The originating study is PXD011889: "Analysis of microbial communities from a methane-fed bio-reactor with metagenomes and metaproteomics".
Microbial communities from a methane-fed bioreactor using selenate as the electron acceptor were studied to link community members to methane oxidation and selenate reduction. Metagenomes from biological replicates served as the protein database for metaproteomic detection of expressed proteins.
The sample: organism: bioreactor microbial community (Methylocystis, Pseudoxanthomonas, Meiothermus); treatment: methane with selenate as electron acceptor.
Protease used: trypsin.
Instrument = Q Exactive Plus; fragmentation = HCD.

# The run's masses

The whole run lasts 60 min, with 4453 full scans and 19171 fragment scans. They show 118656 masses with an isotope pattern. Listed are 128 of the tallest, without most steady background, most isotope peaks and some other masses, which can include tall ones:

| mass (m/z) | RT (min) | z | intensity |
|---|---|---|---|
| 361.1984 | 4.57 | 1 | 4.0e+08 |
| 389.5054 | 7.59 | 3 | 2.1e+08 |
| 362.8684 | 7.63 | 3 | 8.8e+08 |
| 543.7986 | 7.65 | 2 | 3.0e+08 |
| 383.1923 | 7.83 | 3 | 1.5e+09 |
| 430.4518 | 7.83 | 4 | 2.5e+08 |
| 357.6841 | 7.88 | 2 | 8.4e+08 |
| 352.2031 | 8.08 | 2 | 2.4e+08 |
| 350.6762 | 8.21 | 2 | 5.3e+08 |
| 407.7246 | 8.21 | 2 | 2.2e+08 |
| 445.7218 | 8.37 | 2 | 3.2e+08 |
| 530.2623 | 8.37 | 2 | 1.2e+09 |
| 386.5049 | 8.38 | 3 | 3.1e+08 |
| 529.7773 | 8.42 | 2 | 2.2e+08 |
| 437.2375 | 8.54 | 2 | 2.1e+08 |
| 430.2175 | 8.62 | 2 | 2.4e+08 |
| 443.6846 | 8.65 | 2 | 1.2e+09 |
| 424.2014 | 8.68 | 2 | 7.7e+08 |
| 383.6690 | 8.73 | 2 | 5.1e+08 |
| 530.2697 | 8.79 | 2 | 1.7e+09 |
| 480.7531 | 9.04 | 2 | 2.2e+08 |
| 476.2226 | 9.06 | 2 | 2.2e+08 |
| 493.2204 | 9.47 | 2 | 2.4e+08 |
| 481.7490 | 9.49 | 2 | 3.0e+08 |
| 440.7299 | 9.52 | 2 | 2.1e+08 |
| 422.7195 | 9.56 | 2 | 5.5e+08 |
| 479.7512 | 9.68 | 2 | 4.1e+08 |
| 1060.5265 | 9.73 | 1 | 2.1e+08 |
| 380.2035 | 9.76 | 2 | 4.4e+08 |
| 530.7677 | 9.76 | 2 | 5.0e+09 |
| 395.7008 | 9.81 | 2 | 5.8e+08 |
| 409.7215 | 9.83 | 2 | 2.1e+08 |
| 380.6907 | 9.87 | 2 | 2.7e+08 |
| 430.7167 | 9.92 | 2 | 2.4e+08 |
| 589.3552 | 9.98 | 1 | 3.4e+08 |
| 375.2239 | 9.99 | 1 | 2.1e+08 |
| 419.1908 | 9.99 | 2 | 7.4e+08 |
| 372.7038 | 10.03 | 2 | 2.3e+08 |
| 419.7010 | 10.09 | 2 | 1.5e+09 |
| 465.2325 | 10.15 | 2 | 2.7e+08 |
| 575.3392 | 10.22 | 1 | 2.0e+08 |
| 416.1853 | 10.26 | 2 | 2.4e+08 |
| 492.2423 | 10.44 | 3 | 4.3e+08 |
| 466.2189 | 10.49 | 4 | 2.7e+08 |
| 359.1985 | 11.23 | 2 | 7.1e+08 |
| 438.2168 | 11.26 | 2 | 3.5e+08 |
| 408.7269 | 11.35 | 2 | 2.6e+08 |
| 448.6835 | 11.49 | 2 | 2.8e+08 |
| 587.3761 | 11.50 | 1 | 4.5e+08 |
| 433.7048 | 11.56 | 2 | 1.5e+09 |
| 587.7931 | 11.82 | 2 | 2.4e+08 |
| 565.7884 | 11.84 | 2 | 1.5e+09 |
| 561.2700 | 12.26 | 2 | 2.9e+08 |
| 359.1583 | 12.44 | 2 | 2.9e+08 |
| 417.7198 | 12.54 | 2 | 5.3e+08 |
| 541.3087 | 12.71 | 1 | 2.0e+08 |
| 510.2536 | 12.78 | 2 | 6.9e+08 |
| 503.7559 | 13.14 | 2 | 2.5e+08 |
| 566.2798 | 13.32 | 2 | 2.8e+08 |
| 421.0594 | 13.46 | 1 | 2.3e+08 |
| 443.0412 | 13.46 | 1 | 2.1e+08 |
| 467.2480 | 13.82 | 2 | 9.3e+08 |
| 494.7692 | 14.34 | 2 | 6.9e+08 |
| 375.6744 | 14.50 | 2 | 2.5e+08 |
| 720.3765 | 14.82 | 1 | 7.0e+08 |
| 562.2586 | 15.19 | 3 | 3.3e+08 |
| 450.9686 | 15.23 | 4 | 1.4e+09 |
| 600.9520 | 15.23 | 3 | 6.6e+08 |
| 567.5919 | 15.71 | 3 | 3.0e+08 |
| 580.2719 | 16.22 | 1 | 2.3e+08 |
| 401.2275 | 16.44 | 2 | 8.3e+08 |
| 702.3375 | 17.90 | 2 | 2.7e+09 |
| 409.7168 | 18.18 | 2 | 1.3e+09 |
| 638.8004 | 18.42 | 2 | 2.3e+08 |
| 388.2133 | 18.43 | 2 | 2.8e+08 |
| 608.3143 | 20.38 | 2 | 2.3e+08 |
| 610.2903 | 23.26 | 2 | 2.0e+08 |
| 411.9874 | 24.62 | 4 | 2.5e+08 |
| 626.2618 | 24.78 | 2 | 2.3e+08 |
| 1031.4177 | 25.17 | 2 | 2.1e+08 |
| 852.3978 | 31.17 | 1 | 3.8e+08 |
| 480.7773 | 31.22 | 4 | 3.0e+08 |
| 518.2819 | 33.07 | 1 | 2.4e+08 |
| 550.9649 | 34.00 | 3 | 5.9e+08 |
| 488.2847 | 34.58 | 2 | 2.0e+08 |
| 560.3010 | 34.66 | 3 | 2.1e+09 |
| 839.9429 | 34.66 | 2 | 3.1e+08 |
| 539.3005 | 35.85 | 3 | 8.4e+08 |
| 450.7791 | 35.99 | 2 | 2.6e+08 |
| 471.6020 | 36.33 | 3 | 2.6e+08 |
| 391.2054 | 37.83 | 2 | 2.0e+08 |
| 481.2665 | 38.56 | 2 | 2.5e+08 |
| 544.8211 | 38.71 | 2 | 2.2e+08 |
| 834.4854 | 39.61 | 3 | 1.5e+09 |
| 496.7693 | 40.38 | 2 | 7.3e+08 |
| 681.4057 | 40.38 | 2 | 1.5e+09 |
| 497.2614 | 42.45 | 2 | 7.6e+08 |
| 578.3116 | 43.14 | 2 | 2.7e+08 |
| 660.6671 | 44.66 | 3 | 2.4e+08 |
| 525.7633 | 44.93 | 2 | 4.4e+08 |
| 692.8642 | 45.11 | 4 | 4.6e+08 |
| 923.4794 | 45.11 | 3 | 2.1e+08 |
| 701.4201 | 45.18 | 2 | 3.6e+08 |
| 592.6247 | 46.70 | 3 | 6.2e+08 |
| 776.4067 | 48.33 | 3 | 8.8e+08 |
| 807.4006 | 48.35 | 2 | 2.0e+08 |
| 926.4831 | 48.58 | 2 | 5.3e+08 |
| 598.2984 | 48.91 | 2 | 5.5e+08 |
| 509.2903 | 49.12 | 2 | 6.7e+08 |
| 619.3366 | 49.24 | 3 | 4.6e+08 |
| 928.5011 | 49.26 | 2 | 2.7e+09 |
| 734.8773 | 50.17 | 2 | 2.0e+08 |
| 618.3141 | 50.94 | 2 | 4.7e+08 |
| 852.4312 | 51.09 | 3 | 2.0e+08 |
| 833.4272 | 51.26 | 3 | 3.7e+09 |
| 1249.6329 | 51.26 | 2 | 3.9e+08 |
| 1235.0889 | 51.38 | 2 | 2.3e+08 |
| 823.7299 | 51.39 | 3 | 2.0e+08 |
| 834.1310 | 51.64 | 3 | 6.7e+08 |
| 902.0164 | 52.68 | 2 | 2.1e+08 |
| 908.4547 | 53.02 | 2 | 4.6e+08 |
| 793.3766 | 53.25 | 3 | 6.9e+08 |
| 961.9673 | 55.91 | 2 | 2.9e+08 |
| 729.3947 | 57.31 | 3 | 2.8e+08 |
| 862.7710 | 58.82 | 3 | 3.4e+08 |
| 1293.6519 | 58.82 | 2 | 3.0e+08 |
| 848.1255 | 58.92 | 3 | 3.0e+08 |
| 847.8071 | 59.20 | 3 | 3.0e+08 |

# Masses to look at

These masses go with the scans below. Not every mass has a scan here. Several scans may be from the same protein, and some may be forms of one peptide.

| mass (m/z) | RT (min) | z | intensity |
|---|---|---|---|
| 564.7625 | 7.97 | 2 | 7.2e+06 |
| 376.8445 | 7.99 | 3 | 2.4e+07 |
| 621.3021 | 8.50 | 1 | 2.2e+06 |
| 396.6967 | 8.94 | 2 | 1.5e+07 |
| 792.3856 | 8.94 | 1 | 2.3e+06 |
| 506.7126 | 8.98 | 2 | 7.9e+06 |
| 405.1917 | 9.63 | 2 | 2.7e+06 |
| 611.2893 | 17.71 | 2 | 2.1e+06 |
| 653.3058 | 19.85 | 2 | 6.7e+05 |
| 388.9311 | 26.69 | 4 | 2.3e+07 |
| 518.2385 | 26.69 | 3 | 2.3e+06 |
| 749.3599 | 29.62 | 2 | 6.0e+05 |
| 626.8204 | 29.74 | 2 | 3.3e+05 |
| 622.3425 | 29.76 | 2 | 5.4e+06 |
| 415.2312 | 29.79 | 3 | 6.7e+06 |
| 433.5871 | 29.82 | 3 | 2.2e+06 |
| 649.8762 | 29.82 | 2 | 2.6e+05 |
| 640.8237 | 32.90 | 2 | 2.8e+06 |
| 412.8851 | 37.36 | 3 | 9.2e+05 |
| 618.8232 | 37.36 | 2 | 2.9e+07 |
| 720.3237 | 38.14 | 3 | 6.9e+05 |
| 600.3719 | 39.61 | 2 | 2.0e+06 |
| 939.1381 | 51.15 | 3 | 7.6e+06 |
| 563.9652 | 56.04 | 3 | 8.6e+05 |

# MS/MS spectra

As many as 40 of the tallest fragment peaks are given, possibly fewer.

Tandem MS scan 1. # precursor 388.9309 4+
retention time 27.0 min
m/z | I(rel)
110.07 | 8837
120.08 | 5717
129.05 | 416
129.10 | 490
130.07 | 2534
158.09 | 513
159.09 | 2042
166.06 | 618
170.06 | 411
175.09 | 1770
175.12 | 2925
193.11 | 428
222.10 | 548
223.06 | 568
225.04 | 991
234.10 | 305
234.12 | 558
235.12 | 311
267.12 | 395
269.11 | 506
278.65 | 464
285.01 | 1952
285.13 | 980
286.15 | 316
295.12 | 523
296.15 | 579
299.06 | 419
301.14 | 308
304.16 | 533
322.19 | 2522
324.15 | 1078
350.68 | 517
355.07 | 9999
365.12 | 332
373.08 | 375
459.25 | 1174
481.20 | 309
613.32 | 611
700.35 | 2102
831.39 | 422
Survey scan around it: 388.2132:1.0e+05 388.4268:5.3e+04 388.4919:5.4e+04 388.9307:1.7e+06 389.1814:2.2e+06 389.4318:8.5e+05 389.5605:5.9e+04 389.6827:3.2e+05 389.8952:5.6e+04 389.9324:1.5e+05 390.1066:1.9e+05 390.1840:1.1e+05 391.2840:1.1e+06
Candidate: NFHWHMSGPHFR
Confidence: 99%
Protein: DNA starvation/stationary phase protection protein (F7D13_09235, A0ABX6EIJ9, Methylocystis rosea)
Fragment matches:
y1	175.12
y2	322.19
y3	459.25
y4²⁺	278.65
y5	613.32
y6	700.35
y6²⁺	350.68
y6³⁺	234.12
y7	831.39
y1-NH3	158.09
internal PH	235.12
internal HM	269.11
internal FH	285.13
internal HW-CO	296.15
internal HW	324.15
imm(H)	110.07
imm(F)	120.08
imm(W)	159.09

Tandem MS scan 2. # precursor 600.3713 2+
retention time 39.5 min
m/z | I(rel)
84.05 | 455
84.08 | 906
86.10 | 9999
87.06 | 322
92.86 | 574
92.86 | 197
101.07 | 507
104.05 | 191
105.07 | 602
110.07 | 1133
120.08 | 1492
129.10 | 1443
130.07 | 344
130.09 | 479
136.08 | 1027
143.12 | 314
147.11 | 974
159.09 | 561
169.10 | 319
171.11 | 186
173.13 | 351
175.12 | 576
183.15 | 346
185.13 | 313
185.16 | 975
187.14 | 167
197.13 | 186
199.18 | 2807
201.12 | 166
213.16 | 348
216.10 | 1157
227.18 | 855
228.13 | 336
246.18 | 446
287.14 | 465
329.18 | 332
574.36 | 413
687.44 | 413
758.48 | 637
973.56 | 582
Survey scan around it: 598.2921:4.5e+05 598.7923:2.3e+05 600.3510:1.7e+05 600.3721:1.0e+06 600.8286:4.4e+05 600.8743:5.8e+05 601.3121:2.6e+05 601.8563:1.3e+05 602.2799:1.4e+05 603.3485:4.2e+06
Candidate: LLSQALTNIVK
Confidence: 99%
Protein: histidine kinase (ntrY, A0A9W6GUT3, Methylocystis echinoides)
Fragment matches:
y1	147.11
y2	246.18
y5	574.36
y6	687.44
y7	758.48
y9	973.56
b2	227.18
y1-H2O	129.10
y1-NH3	130.09
a2	199.18
internal LS-CO	173.13
internal AL	185.13
internal IV-CO	185.16
internal LS	201.12
internal IV	213.16
internal SQ	216.10
internal NI	228.13
internal SQA	287.14
internal LSQ	329.18
imm(Q-NH3)	84.05
imm(K-NH3)	84.08
imm(L/I)	86.10
imm(N)	87.06
imm(Q)	101.07

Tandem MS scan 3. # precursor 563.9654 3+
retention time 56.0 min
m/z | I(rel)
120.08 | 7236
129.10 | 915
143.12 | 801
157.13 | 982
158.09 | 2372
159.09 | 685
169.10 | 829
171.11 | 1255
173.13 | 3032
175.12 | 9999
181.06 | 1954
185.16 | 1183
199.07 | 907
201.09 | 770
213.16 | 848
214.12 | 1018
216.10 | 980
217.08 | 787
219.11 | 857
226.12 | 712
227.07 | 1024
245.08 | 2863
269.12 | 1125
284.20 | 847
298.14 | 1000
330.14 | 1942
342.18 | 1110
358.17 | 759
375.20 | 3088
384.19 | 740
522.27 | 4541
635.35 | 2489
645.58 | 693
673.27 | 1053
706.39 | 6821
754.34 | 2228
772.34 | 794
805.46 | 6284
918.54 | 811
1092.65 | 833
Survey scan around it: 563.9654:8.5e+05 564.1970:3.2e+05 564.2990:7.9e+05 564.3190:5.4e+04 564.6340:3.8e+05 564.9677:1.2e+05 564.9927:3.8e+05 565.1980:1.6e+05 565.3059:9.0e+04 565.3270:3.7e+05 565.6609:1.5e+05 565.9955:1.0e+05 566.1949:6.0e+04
Candidate: EDVSGANVLVALFAER
Confidence: 99%
Protein: ATP-dependent Clp protease ATP-binding subunit ClpA (clpA, A0ABX6EH39, Methylocystis rosea)
Fragment matches:
y1	175.12
y3	375.20
y4	522.27
y5	635.35
y6	706.39
y7	805.46
y8	918.54
b2	245.08
b7	673.27
b8	772.34
y1-NH3	158.09
y3-NH3	358.17
b2-H2O	227.07
b8-H2O	754.34
a2	217.08
internal VA-CO	143.12
internal VA	171.11
internal VL-CO	185.16
internal AE	201.09
internal VL	213.16
internal NV	214.12
internal SGA	216.10
internal FA	219.11
internal LVA	284.20
internal SGAN	330.14
internal GANV	342.18
imm(F)	120.08

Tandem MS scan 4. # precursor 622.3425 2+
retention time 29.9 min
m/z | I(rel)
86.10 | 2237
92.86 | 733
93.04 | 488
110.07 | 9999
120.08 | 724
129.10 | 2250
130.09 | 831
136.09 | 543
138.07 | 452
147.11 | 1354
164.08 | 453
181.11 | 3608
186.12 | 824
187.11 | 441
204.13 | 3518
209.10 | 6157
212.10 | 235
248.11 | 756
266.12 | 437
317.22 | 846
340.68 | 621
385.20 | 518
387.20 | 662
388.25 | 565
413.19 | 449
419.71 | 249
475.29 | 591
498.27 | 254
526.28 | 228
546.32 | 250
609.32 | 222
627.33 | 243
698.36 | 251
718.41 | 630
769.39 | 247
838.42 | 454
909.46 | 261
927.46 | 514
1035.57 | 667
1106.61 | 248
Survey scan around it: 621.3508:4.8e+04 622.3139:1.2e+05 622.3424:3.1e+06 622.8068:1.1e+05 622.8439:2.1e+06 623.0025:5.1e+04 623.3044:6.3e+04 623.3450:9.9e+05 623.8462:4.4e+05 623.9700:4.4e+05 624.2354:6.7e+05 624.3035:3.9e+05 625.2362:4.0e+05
Candidate: HAGFLTAASALGK
Confidence: 99%
Protein: Pyrophosphate--fructose 6-phosphate 1-phosphotransferase (pfp, A0A9W6GS06, Methylocystis echinoides)
Fragment matches:
y1	147.11
y2	204.13
y3	317.22
y4	388.25
y5	475.29
y6	546.32
y8	718.41
y11	1035.57
y12	1106.61
b2	209.10
b3	266.12
b4	413.19
b5	526.28
b6	627.33
b7	698.36
b8	769.39
b8²⁺	385.20
b10	927.46
y1-H2O	129.10
y1-NH3	130.09
y2-H2O	186.12
y2-NH3	187.11
b3-H2O	248.11
b6-H2O	609.32
b7-H2O²⁺	340.68
b9-H2O	838.42
b9-H2O²⁺	419.71
b10-H2O	909.46
a2	181.11
imm(L/I)	86.10
imm(H)	110.07
imm(F)	120.08

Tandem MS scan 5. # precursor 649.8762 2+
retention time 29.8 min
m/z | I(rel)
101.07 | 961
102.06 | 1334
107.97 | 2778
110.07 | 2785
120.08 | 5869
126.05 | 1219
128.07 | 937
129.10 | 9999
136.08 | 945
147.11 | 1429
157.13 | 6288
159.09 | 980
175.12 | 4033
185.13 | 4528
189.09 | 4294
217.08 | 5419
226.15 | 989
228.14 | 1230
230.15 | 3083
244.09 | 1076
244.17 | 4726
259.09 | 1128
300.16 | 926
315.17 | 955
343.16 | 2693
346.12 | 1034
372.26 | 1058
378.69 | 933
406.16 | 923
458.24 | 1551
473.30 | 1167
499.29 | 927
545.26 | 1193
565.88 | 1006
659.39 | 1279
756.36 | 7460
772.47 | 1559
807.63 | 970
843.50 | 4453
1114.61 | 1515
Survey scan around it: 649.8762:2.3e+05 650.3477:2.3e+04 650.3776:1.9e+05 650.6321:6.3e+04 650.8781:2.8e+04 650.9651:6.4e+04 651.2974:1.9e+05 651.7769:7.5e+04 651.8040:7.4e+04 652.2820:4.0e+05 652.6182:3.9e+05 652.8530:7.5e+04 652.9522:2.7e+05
Candidate: IADGVALWTKPK
Confidence: 99%
Protein: Chaperone protein HtpG (htpG, A0A9W6LR24, Methylocystis echinoides)
Fragment matches:
y1	147.11
y2	244.17
y3	372.26
y4	473.30
y5	659.39
y6	772.47
y7	843.50
y10	1114.61
b2	185.13
b3	300.16
y1-H2O	129.10
y2-H2O	226.15
a2	157.13
internal GVA	228.14
internal ADG	244.09
internal ADGV	343.16
imm(W)	159.09

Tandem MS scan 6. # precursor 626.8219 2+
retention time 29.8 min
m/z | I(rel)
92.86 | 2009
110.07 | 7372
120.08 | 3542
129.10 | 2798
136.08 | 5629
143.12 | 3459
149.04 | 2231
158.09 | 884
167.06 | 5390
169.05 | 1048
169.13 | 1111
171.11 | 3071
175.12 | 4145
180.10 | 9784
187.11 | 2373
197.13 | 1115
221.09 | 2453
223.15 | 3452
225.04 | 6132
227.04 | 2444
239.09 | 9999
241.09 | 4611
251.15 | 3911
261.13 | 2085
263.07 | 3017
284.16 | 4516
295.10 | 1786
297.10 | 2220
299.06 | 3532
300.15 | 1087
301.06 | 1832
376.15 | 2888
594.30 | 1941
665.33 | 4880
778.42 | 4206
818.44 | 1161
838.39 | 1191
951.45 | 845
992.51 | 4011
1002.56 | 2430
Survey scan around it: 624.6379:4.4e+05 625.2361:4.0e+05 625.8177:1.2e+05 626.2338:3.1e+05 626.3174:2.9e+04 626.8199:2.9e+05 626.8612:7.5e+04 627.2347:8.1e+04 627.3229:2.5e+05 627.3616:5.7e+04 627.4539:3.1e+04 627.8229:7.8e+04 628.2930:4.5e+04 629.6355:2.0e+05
Candidate: IM[+15.9949]DVIAAAGGYR
Confidence: 99%
Protein: Polysaccharide export protein (F7D13_11145, A0ABX6ELM6, Methylocystis rosea)
Fragment matches:
y1	175.12
y6	594.30
y7	665.33
y8	778.42
y10	992.51
b2	261.13
b3	376.15
y1-NH3	158.09
b2-CH4SO	197.13
imm(Y)	136.08

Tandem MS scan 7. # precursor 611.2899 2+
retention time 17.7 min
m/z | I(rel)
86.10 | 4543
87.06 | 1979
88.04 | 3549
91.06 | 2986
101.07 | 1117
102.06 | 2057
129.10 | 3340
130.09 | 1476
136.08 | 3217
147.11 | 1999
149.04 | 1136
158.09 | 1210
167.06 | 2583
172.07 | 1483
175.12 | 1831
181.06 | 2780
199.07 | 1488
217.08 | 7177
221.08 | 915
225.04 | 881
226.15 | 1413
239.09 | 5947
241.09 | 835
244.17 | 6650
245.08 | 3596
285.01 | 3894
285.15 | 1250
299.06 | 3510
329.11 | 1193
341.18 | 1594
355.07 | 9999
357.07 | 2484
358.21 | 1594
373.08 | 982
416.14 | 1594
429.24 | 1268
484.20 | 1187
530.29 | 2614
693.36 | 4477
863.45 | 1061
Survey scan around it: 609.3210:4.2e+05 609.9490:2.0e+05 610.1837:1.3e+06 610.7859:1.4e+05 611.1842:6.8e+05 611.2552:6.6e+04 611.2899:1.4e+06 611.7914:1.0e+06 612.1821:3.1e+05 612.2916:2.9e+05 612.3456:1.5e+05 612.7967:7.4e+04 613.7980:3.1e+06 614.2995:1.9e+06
Candidate: DENGLYTANPK
Confidence: 99%
Protein: Aspartate/glutamate/uridylate kinase domain-containing protein (LMG27198_40490, A0A9W6GXZ3, Methylocystis echinoides)
Fragment matches:
y1	147.11
y2	244.17
y3	358.21
y4	429.24
y5	530.29
y6	693.36
y8	863.45
b2	245.08
b4	416.14
y1-H2O	129.10
y1-NH3	130.09
y2-H2O	226.15
y3-NH3	341.18
a1	88.04
a2	217.08
internal NG	172.07
internal NGL	285.15
imm(L/I)	86.10
imm(N)	87.06
imm(E)	102.06
imm(Y)	136.08

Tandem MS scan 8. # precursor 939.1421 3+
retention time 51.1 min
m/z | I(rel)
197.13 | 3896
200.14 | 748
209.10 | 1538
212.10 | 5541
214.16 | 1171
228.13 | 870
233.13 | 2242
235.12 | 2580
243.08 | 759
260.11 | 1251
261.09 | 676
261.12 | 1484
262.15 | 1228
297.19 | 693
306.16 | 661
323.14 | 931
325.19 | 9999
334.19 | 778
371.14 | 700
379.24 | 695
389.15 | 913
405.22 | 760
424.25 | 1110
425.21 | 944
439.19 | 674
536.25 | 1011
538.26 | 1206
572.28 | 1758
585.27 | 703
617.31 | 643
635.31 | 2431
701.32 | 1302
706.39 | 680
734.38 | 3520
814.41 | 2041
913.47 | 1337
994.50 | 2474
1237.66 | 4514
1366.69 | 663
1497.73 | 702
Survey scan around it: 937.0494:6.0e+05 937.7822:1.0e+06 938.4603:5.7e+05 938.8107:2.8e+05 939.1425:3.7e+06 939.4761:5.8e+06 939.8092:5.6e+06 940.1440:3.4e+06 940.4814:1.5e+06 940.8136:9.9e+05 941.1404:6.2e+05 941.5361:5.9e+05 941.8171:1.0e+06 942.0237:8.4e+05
Candidate: VPHATEVPYPVQMEPNLVIEFYSR
Confidence: 99%
Protein: Small ribosomal subunit protein uS4 (rpsD, A0A9W6GWL6, Methylocystis echinoides)
Fragment matches:
y2	262.15
y3	425.21
y4	572.28
y5	701.32
y6	814.41
y7	913.47
y10	1237.66
y12	1497.73
b2	197.13
b3	334.19
b4	405.22
b6	635.31
b7	734.38
b9	994.50
b6-H2O	617.31
a7	706.39
internal VQ-CO	200.14
internal HA	209.10
internal PN	212.10
internal VQ	228.13
internal PY-CO	233.13
internal PH	235.12
internal ME-H2O	243.08
internal QM	260.11
internal ME	261.09
internal PY	261.12
internal PHA	306.16
internal PVQ	325.19
internal QME-H2O	371.14
internal QME	389.15
internal PNLV	424.25
internal HATE	439.19
internal PHATE	536.25
internal PVQME	585.27

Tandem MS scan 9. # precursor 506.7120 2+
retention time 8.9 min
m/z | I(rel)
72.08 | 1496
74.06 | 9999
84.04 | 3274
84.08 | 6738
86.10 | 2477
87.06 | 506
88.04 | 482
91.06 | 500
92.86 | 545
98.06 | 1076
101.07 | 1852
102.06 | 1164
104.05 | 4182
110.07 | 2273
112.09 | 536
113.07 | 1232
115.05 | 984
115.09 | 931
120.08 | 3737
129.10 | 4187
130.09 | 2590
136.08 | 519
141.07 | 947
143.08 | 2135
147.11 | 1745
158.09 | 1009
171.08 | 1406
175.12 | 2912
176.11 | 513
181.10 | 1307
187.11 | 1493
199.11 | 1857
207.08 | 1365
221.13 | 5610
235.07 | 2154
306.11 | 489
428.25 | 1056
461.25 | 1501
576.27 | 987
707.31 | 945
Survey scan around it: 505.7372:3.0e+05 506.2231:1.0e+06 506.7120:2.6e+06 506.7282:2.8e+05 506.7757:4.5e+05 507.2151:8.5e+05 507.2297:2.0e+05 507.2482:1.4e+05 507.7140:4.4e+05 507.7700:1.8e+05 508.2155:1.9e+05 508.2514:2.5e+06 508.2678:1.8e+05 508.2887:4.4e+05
Candidate: M[+15.9949]SAMDNATR
Confidence: 80%
Close rivals: another sequence or form (20%)
Protein: ATP synthase gamma chain (atpG_1, A0A9W6GXA5, Methylocystis echinoides), if the peptide is right
Fragment matches:
y1	175.12
y4	461.25
y5	576.27
y6	707.31
b2	235.07
b3	306.11
y1-NH3	158.09
b2-CH4SO	171.08
a2	207.08
imm(T)	74.06
imm(N)	87.06
imm(D)	88.04
imm(M)	104.05
imm(R-NH3)	112.09

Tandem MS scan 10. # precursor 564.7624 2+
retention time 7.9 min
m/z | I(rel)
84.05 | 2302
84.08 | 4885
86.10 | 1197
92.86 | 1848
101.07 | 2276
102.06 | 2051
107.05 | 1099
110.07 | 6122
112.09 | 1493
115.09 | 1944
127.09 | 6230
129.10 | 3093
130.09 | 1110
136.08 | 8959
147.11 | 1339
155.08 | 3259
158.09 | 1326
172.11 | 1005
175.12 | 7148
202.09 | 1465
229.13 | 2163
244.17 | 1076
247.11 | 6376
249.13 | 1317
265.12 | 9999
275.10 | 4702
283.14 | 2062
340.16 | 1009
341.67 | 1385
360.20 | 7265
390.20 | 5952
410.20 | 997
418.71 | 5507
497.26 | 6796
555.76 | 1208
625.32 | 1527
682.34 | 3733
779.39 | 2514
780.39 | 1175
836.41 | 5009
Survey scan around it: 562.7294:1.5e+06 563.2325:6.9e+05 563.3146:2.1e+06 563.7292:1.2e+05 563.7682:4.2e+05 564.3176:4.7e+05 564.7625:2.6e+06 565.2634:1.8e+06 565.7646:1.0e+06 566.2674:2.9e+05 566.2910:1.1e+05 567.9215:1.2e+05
Candidate: EYGPGQHGQR
Confidence: 99%
Protein: Small ribosomal subunit protein uS4 (rpsD, A0A9W6GWL6, Methylocystis echinoides)
Fragment matches:
y1	175.12
y3	360.20
y4	497.26
y5	625.32
y6	682.34
y6²⁺	341.67
y7	779.39
y7²⁺	390.20
y8	836.41
y8²⁺	418.71
y1-NH3	158.09
y8-NH3²⁺	410.20
b2-H2O	275.10
a1	102.06
a2	265.12
precursor-H2O²⁺	555.76
internal GP-CO	127.09
internal GP	155.08
internal PGQ	283.14
internal GPGQ	340.16
imm(E-H2O)	84.05
imm(Q)	101.07
imm(H)	110.07
imm(R-NH3)	112.09
imm(Y)	136.08

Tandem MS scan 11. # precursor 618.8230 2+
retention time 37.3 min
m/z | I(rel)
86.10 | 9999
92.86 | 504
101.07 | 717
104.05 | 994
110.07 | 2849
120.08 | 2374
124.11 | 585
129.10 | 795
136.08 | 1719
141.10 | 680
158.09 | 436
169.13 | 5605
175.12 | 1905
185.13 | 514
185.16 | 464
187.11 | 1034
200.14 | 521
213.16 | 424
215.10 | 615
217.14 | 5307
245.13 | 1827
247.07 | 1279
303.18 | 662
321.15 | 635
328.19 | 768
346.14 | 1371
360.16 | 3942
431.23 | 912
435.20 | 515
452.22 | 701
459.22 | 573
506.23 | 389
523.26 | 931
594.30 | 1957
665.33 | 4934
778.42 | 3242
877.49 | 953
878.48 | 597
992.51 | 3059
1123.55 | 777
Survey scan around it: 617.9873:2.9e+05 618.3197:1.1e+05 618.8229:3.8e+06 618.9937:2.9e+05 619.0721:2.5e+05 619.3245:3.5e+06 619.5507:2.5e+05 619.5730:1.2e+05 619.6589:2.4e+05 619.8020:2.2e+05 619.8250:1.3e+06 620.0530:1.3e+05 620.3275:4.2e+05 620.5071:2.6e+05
Relative to scan 6, the neutral mass is about 16.00 Da lighter. The peaks in common include scan 6's y1, y6, y7, y8 and y10. Shifted by that mass: that scan's b2 to 245.13, b3 to 360.16.
Candidate: IMDVIAAAGGYR
Confidence: 99%
Protein: Polysaccharide export protein (F7D13_11145, A0ABX6ELM6, Methylocystis rosea)
Fragment matches:
y1	175.12
y4	452.22
y5	523.26
y6	594.30
y7	665.33
y8	778.42
y9	877.49
y10	992.51
y11	1123.55
b2	245.13
b3	360.16
b4	459.22
y1-NH3	158.09
y2-NH3	321.15
y4-NH3	435.20
y5-NH3	506.23
a2	217.14
internal IA	185.13
internal VI-CO	185.16
internal DV-CO	187.11
internal VI	213.16
internal DV	215.10
internal MD	247.07
internal DVI	328.19
internal MDV	346.14
imm(L/I)	86.10
imm(M)	104.05
imm(Y)	136.08

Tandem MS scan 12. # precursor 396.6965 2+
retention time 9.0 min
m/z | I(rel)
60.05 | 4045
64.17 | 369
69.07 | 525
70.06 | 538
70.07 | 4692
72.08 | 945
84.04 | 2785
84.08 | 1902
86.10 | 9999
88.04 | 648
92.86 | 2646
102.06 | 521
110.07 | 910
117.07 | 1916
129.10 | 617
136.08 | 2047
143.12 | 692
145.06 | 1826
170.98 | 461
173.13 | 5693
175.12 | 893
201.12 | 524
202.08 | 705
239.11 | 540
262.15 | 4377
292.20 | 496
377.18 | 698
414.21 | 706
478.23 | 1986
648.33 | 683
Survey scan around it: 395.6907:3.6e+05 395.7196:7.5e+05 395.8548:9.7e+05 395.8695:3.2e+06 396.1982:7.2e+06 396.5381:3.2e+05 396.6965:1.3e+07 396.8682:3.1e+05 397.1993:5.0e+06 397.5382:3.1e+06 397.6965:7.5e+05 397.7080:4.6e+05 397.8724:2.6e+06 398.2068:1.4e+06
Candidate: SGGLTDSR
Confidence: 99%
Protein: Polysaccharide export protein (F7D13_11145, A0ABX6ELM6, Methylocystis rosea)
Fragment matches:
y1	175.12
y2	262.15
y3	377.18
y4	478.23
y6	648.33
b2	145.06
b3	202.08
a1	60.05
a2	117.07
imm(L/I)	86.10
imm(D)	88.04

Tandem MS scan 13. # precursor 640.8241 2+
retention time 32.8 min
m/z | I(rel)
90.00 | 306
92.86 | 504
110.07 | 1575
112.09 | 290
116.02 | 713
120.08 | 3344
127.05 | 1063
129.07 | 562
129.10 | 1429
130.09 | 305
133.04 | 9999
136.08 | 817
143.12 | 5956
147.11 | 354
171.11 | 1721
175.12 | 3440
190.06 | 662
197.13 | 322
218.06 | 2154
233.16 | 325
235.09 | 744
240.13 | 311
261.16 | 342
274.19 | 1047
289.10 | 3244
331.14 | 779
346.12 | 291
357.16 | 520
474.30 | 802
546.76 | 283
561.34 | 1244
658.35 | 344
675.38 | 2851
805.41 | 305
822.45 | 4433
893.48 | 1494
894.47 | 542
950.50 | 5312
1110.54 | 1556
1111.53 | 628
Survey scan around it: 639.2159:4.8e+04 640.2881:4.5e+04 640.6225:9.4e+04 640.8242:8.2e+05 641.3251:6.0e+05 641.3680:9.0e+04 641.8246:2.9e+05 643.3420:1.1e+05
Candidate: GLC[+57.0215]GAFNSSIVR
Confidence: 99%
Protein: ATP synthase gamma chain (atpG_1, A0A9W6GXA5, Methylocystis echinoides)
Fragment matches:
y1	175.12
y2	274.19
y4	474.30
y5	561.34
y6	675.38
y7	822.45
y8	893.48
y9	950.50
y10	1110.54
b2	171.11
b3	331.14
y6-NH3	658.35
y7-NH3	805.41
y10-H2O²⁺	546.76
a2	143.12
internal GA	129.07
internal C[+57.0215]G-CO	190.06
internal C[+57.0215]G	218.06
internal C[+57.0215]GA	289.10
imm(R-NH3)	112.09
imm(F)	120.08
imm(C(cam))	133.04

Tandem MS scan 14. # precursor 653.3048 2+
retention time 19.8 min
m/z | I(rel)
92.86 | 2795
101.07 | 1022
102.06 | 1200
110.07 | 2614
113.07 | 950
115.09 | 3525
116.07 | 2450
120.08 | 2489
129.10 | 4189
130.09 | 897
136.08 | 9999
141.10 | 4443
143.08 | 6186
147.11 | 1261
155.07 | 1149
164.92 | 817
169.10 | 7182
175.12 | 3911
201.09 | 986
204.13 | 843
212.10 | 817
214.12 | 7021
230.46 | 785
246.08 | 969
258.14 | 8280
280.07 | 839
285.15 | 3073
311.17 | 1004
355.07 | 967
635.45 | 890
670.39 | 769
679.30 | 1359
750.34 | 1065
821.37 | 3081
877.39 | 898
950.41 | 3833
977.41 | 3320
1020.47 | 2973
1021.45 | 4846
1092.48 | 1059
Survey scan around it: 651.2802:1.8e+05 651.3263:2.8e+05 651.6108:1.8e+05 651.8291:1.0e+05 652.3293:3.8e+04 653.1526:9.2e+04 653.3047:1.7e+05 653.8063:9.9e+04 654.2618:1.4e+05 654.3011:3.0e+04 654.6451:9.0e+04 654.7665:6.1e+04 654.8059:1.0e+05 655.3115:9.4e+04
Candidate: AAAAAEAAGAAEAPAA with a sodium ion in place of a proton (+21.982 Da) (unlocalised)
Confidence: 90%
Protein: Small ribosomal subunit protein bS16 (rpsP, A0A3G8M7C3, Methylocystis rosea)
Fragment matches:
y3	258.14
y8	679.30
y9	750.34
y10	821.37
y11	950.41
y12	1021.45
y13	1092.48
b2	143.08
b3	214.12
b4	285.15
b12	977.41
y4-H2O	311.17
a2	115.09
internal AP-CO	141.10
internal AP	169.10
internal AE	201.09
imm(E)	102.06

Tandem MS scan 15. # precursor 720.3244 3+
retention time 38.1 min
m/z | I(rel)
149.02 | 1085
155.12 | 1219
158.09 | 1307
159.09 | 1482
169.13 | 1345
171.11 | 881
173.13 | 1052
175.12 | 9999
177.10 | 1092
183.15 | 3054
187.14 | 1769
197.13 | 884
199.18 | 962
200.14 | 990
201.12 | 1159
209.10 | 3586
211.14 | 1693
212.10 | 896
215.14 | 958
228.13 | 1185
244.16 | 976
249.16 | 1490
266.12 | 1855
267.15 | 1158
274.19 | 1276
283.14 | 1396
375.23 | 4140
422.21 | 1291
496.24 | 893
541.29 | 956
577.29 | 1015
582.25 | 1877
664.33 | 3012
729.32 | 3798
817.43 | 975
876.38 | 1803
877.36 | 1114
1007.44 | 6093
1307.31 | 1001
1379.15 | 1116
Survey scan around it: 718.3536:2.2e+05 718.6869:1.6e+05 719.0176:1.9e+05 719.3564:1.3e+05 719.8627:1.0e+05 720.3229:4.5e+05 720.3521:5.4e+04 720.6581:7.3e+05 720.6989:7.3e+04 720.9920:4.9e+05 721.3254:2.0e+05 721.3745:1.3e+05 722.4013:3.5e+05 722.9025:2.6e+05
Candidate: AHGVGC[+57.0215]FFYIGGNDSSDTVR
Confidence: 99%
Protein: Pyrophosphate--fructose 6-phosphate 1-phosphotransferase (pfp, A0A9W6GS06, Methylocystis echinoides)
Fragment matches:
y1	175.12
y2	274.19
y3	375.23
y5	577.29
y6	664.33
y10	1007.44
b2	209.10
b3	266.12
b5	422.21
b6	582.25
b7	729.32
b8	876.38
y1-NH3	158.09
internal IG	171.11
internal TV-CO	173.13
internal TV	201.12
internal IGG	228.13

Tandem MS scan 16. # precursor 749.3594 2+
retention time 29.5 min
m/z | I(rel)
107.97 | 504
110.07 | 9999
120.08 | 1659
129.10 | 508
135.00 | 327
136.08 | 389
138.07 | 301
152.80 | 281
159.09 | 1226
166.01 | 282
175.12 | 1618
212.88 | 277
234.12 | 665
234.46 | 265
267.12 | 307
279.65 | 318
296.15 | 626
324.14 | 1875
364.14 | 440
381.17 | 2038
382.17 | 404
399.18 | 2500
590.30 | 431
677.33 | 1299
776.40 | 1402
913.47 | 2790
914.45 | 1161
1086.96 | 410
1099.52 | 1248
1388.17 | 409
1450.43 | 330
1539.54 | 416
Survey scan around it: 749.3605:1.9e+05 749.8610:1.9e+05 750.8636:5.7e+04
Candidate: NFHWHVSGPNFR
Confidence: 99%
Protein: Ferritin/DPS domain-containing protein (LMG27198_04020, A0A9W6GR98, Methylocystis echinoides)
Fragment matches:
y1	175.12
y5	590.30
y6	677.33
y7	776.40
y8	913.47
y9	1099.52
b3	399.18
b3-H2O	381.17
a2	234.12
internal HW-CO	296.15
internal HW	324.14
imm(H)	110.07
imm(F)	120.08
imm(W)	159.09

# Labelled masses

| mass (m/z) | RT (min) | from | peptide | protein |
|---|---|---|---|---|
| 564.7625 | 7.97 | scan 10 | EYGPGQHGQR | rpsD |
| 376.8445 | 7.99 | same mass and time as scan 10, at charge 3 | EYGPGQHGQR | rpsD |
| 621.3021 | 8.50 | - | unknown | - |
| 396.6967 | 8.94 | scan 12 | SGGLTDSR | Polysaccharide export protein (A0ABX6ELM6) |
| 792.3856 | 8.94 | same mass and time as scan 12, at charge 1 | SGGLTDSR | Polysaccharide export protein (A0ABX6ELM6) |
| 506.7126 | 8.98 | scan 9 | M[+15.9949]SAMDNATR (uncertain) | ATP synthase gamma chain (A0A9W6GXA5), if the peptide is right |
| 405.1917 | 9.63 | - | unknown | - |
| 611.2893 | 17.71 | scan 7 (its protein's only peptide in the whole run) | DENGLYTANPK | Aspartate/glutamate/uridylate kinase domain-containing protein (A0A9W6GXZ3) (rests on one peptide) |
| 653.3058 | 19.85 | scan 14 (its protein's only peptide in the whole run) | AAAAAEAAGAAEAPAA + a sodium ion in place of a proton (+21.982 Da) (site open) | rpsP (rests on one peptide) |
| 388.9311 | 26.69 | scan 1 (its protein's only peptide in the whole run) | NFHWHMSGPHFR | DNA starvation/stationary phase protection protein (A0ABX6EIJ9) (rests on one peptide) |
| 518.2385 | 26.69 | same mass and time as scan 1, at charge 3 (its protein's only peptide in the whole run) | NFHWHMSGPHFR | DNA starvation/stationary phase protection protein (A0ABX6EIJ9) (rests on one peptide) |
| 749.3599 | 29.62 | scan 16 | NFHWHVSGPNFR | Ferritin/DPS domain-containing protein (A0A9W6GR98) |
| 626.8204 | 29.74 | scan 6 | IM[+15.9949]DVIAAAGGYR | Polysaccharide export protein (A0ABX6ELM6) |
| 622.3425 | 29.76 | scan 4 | HAGFLTAASALGK | pfp |
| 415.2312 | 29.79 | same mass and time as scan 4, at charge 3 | HAGFLTAASALGK | pfp |
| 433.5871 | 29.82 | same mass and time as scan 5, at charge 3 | IADGVALWTKPK | htpG |
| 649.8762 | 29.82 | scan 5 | IADGVALWTKPK | htpG |
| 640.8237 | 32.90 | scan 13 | GLC[+57.0215]GAFNSSIVR | ATP synthase gamma chain (A0A9W6GXA5) |
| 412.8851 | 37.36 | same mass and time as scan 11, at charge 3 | IMDVIAAAGGYR | Polysaccharide export protein (A0ABX6ELM6) |
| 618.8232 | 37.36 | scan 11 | IMDVIAAAGGYR | Polysaccharide export protein (A0ABX6ELM6) |
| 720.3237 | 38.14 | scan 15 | AHGVGC[+57.0215]FFYIGGNDSSDTVR | pfp |
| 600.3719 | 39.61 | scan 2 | LLSQALTNIVK | ntrY |
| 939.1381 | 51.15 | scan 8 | VPHATEVPYPVQMEPNLVIEFYSR | rpsD |
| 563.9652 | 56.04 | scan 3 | EDVSGANVLVALFAER | clpA |

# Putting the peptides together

- Scans 4 and 15: 2 peptides of Pyrophosphate--fructose 6-phosphate 1-phosphotransferase (pfp, A0A9W6GS06, Methylocystis echinoides). These scans cover residues 99-118 and 186-198 of its 405 residues.
- Scans 6, 11 and 12: 2 peptides of Polysaccharide export protein (F7D13_11145, A0ABX6ELM6, Methylocystis rosea). These scans cover residues 163-174 and 251-258 of its 354 residues.
- Scans 8 and 10: 2 peptides of Small ribosomal subunit protein uS4 (rpsD, A0A9W6GWL6, Methylocystis echinoides). These scans cover residues 31-40 and 182-205 of its 205 residues.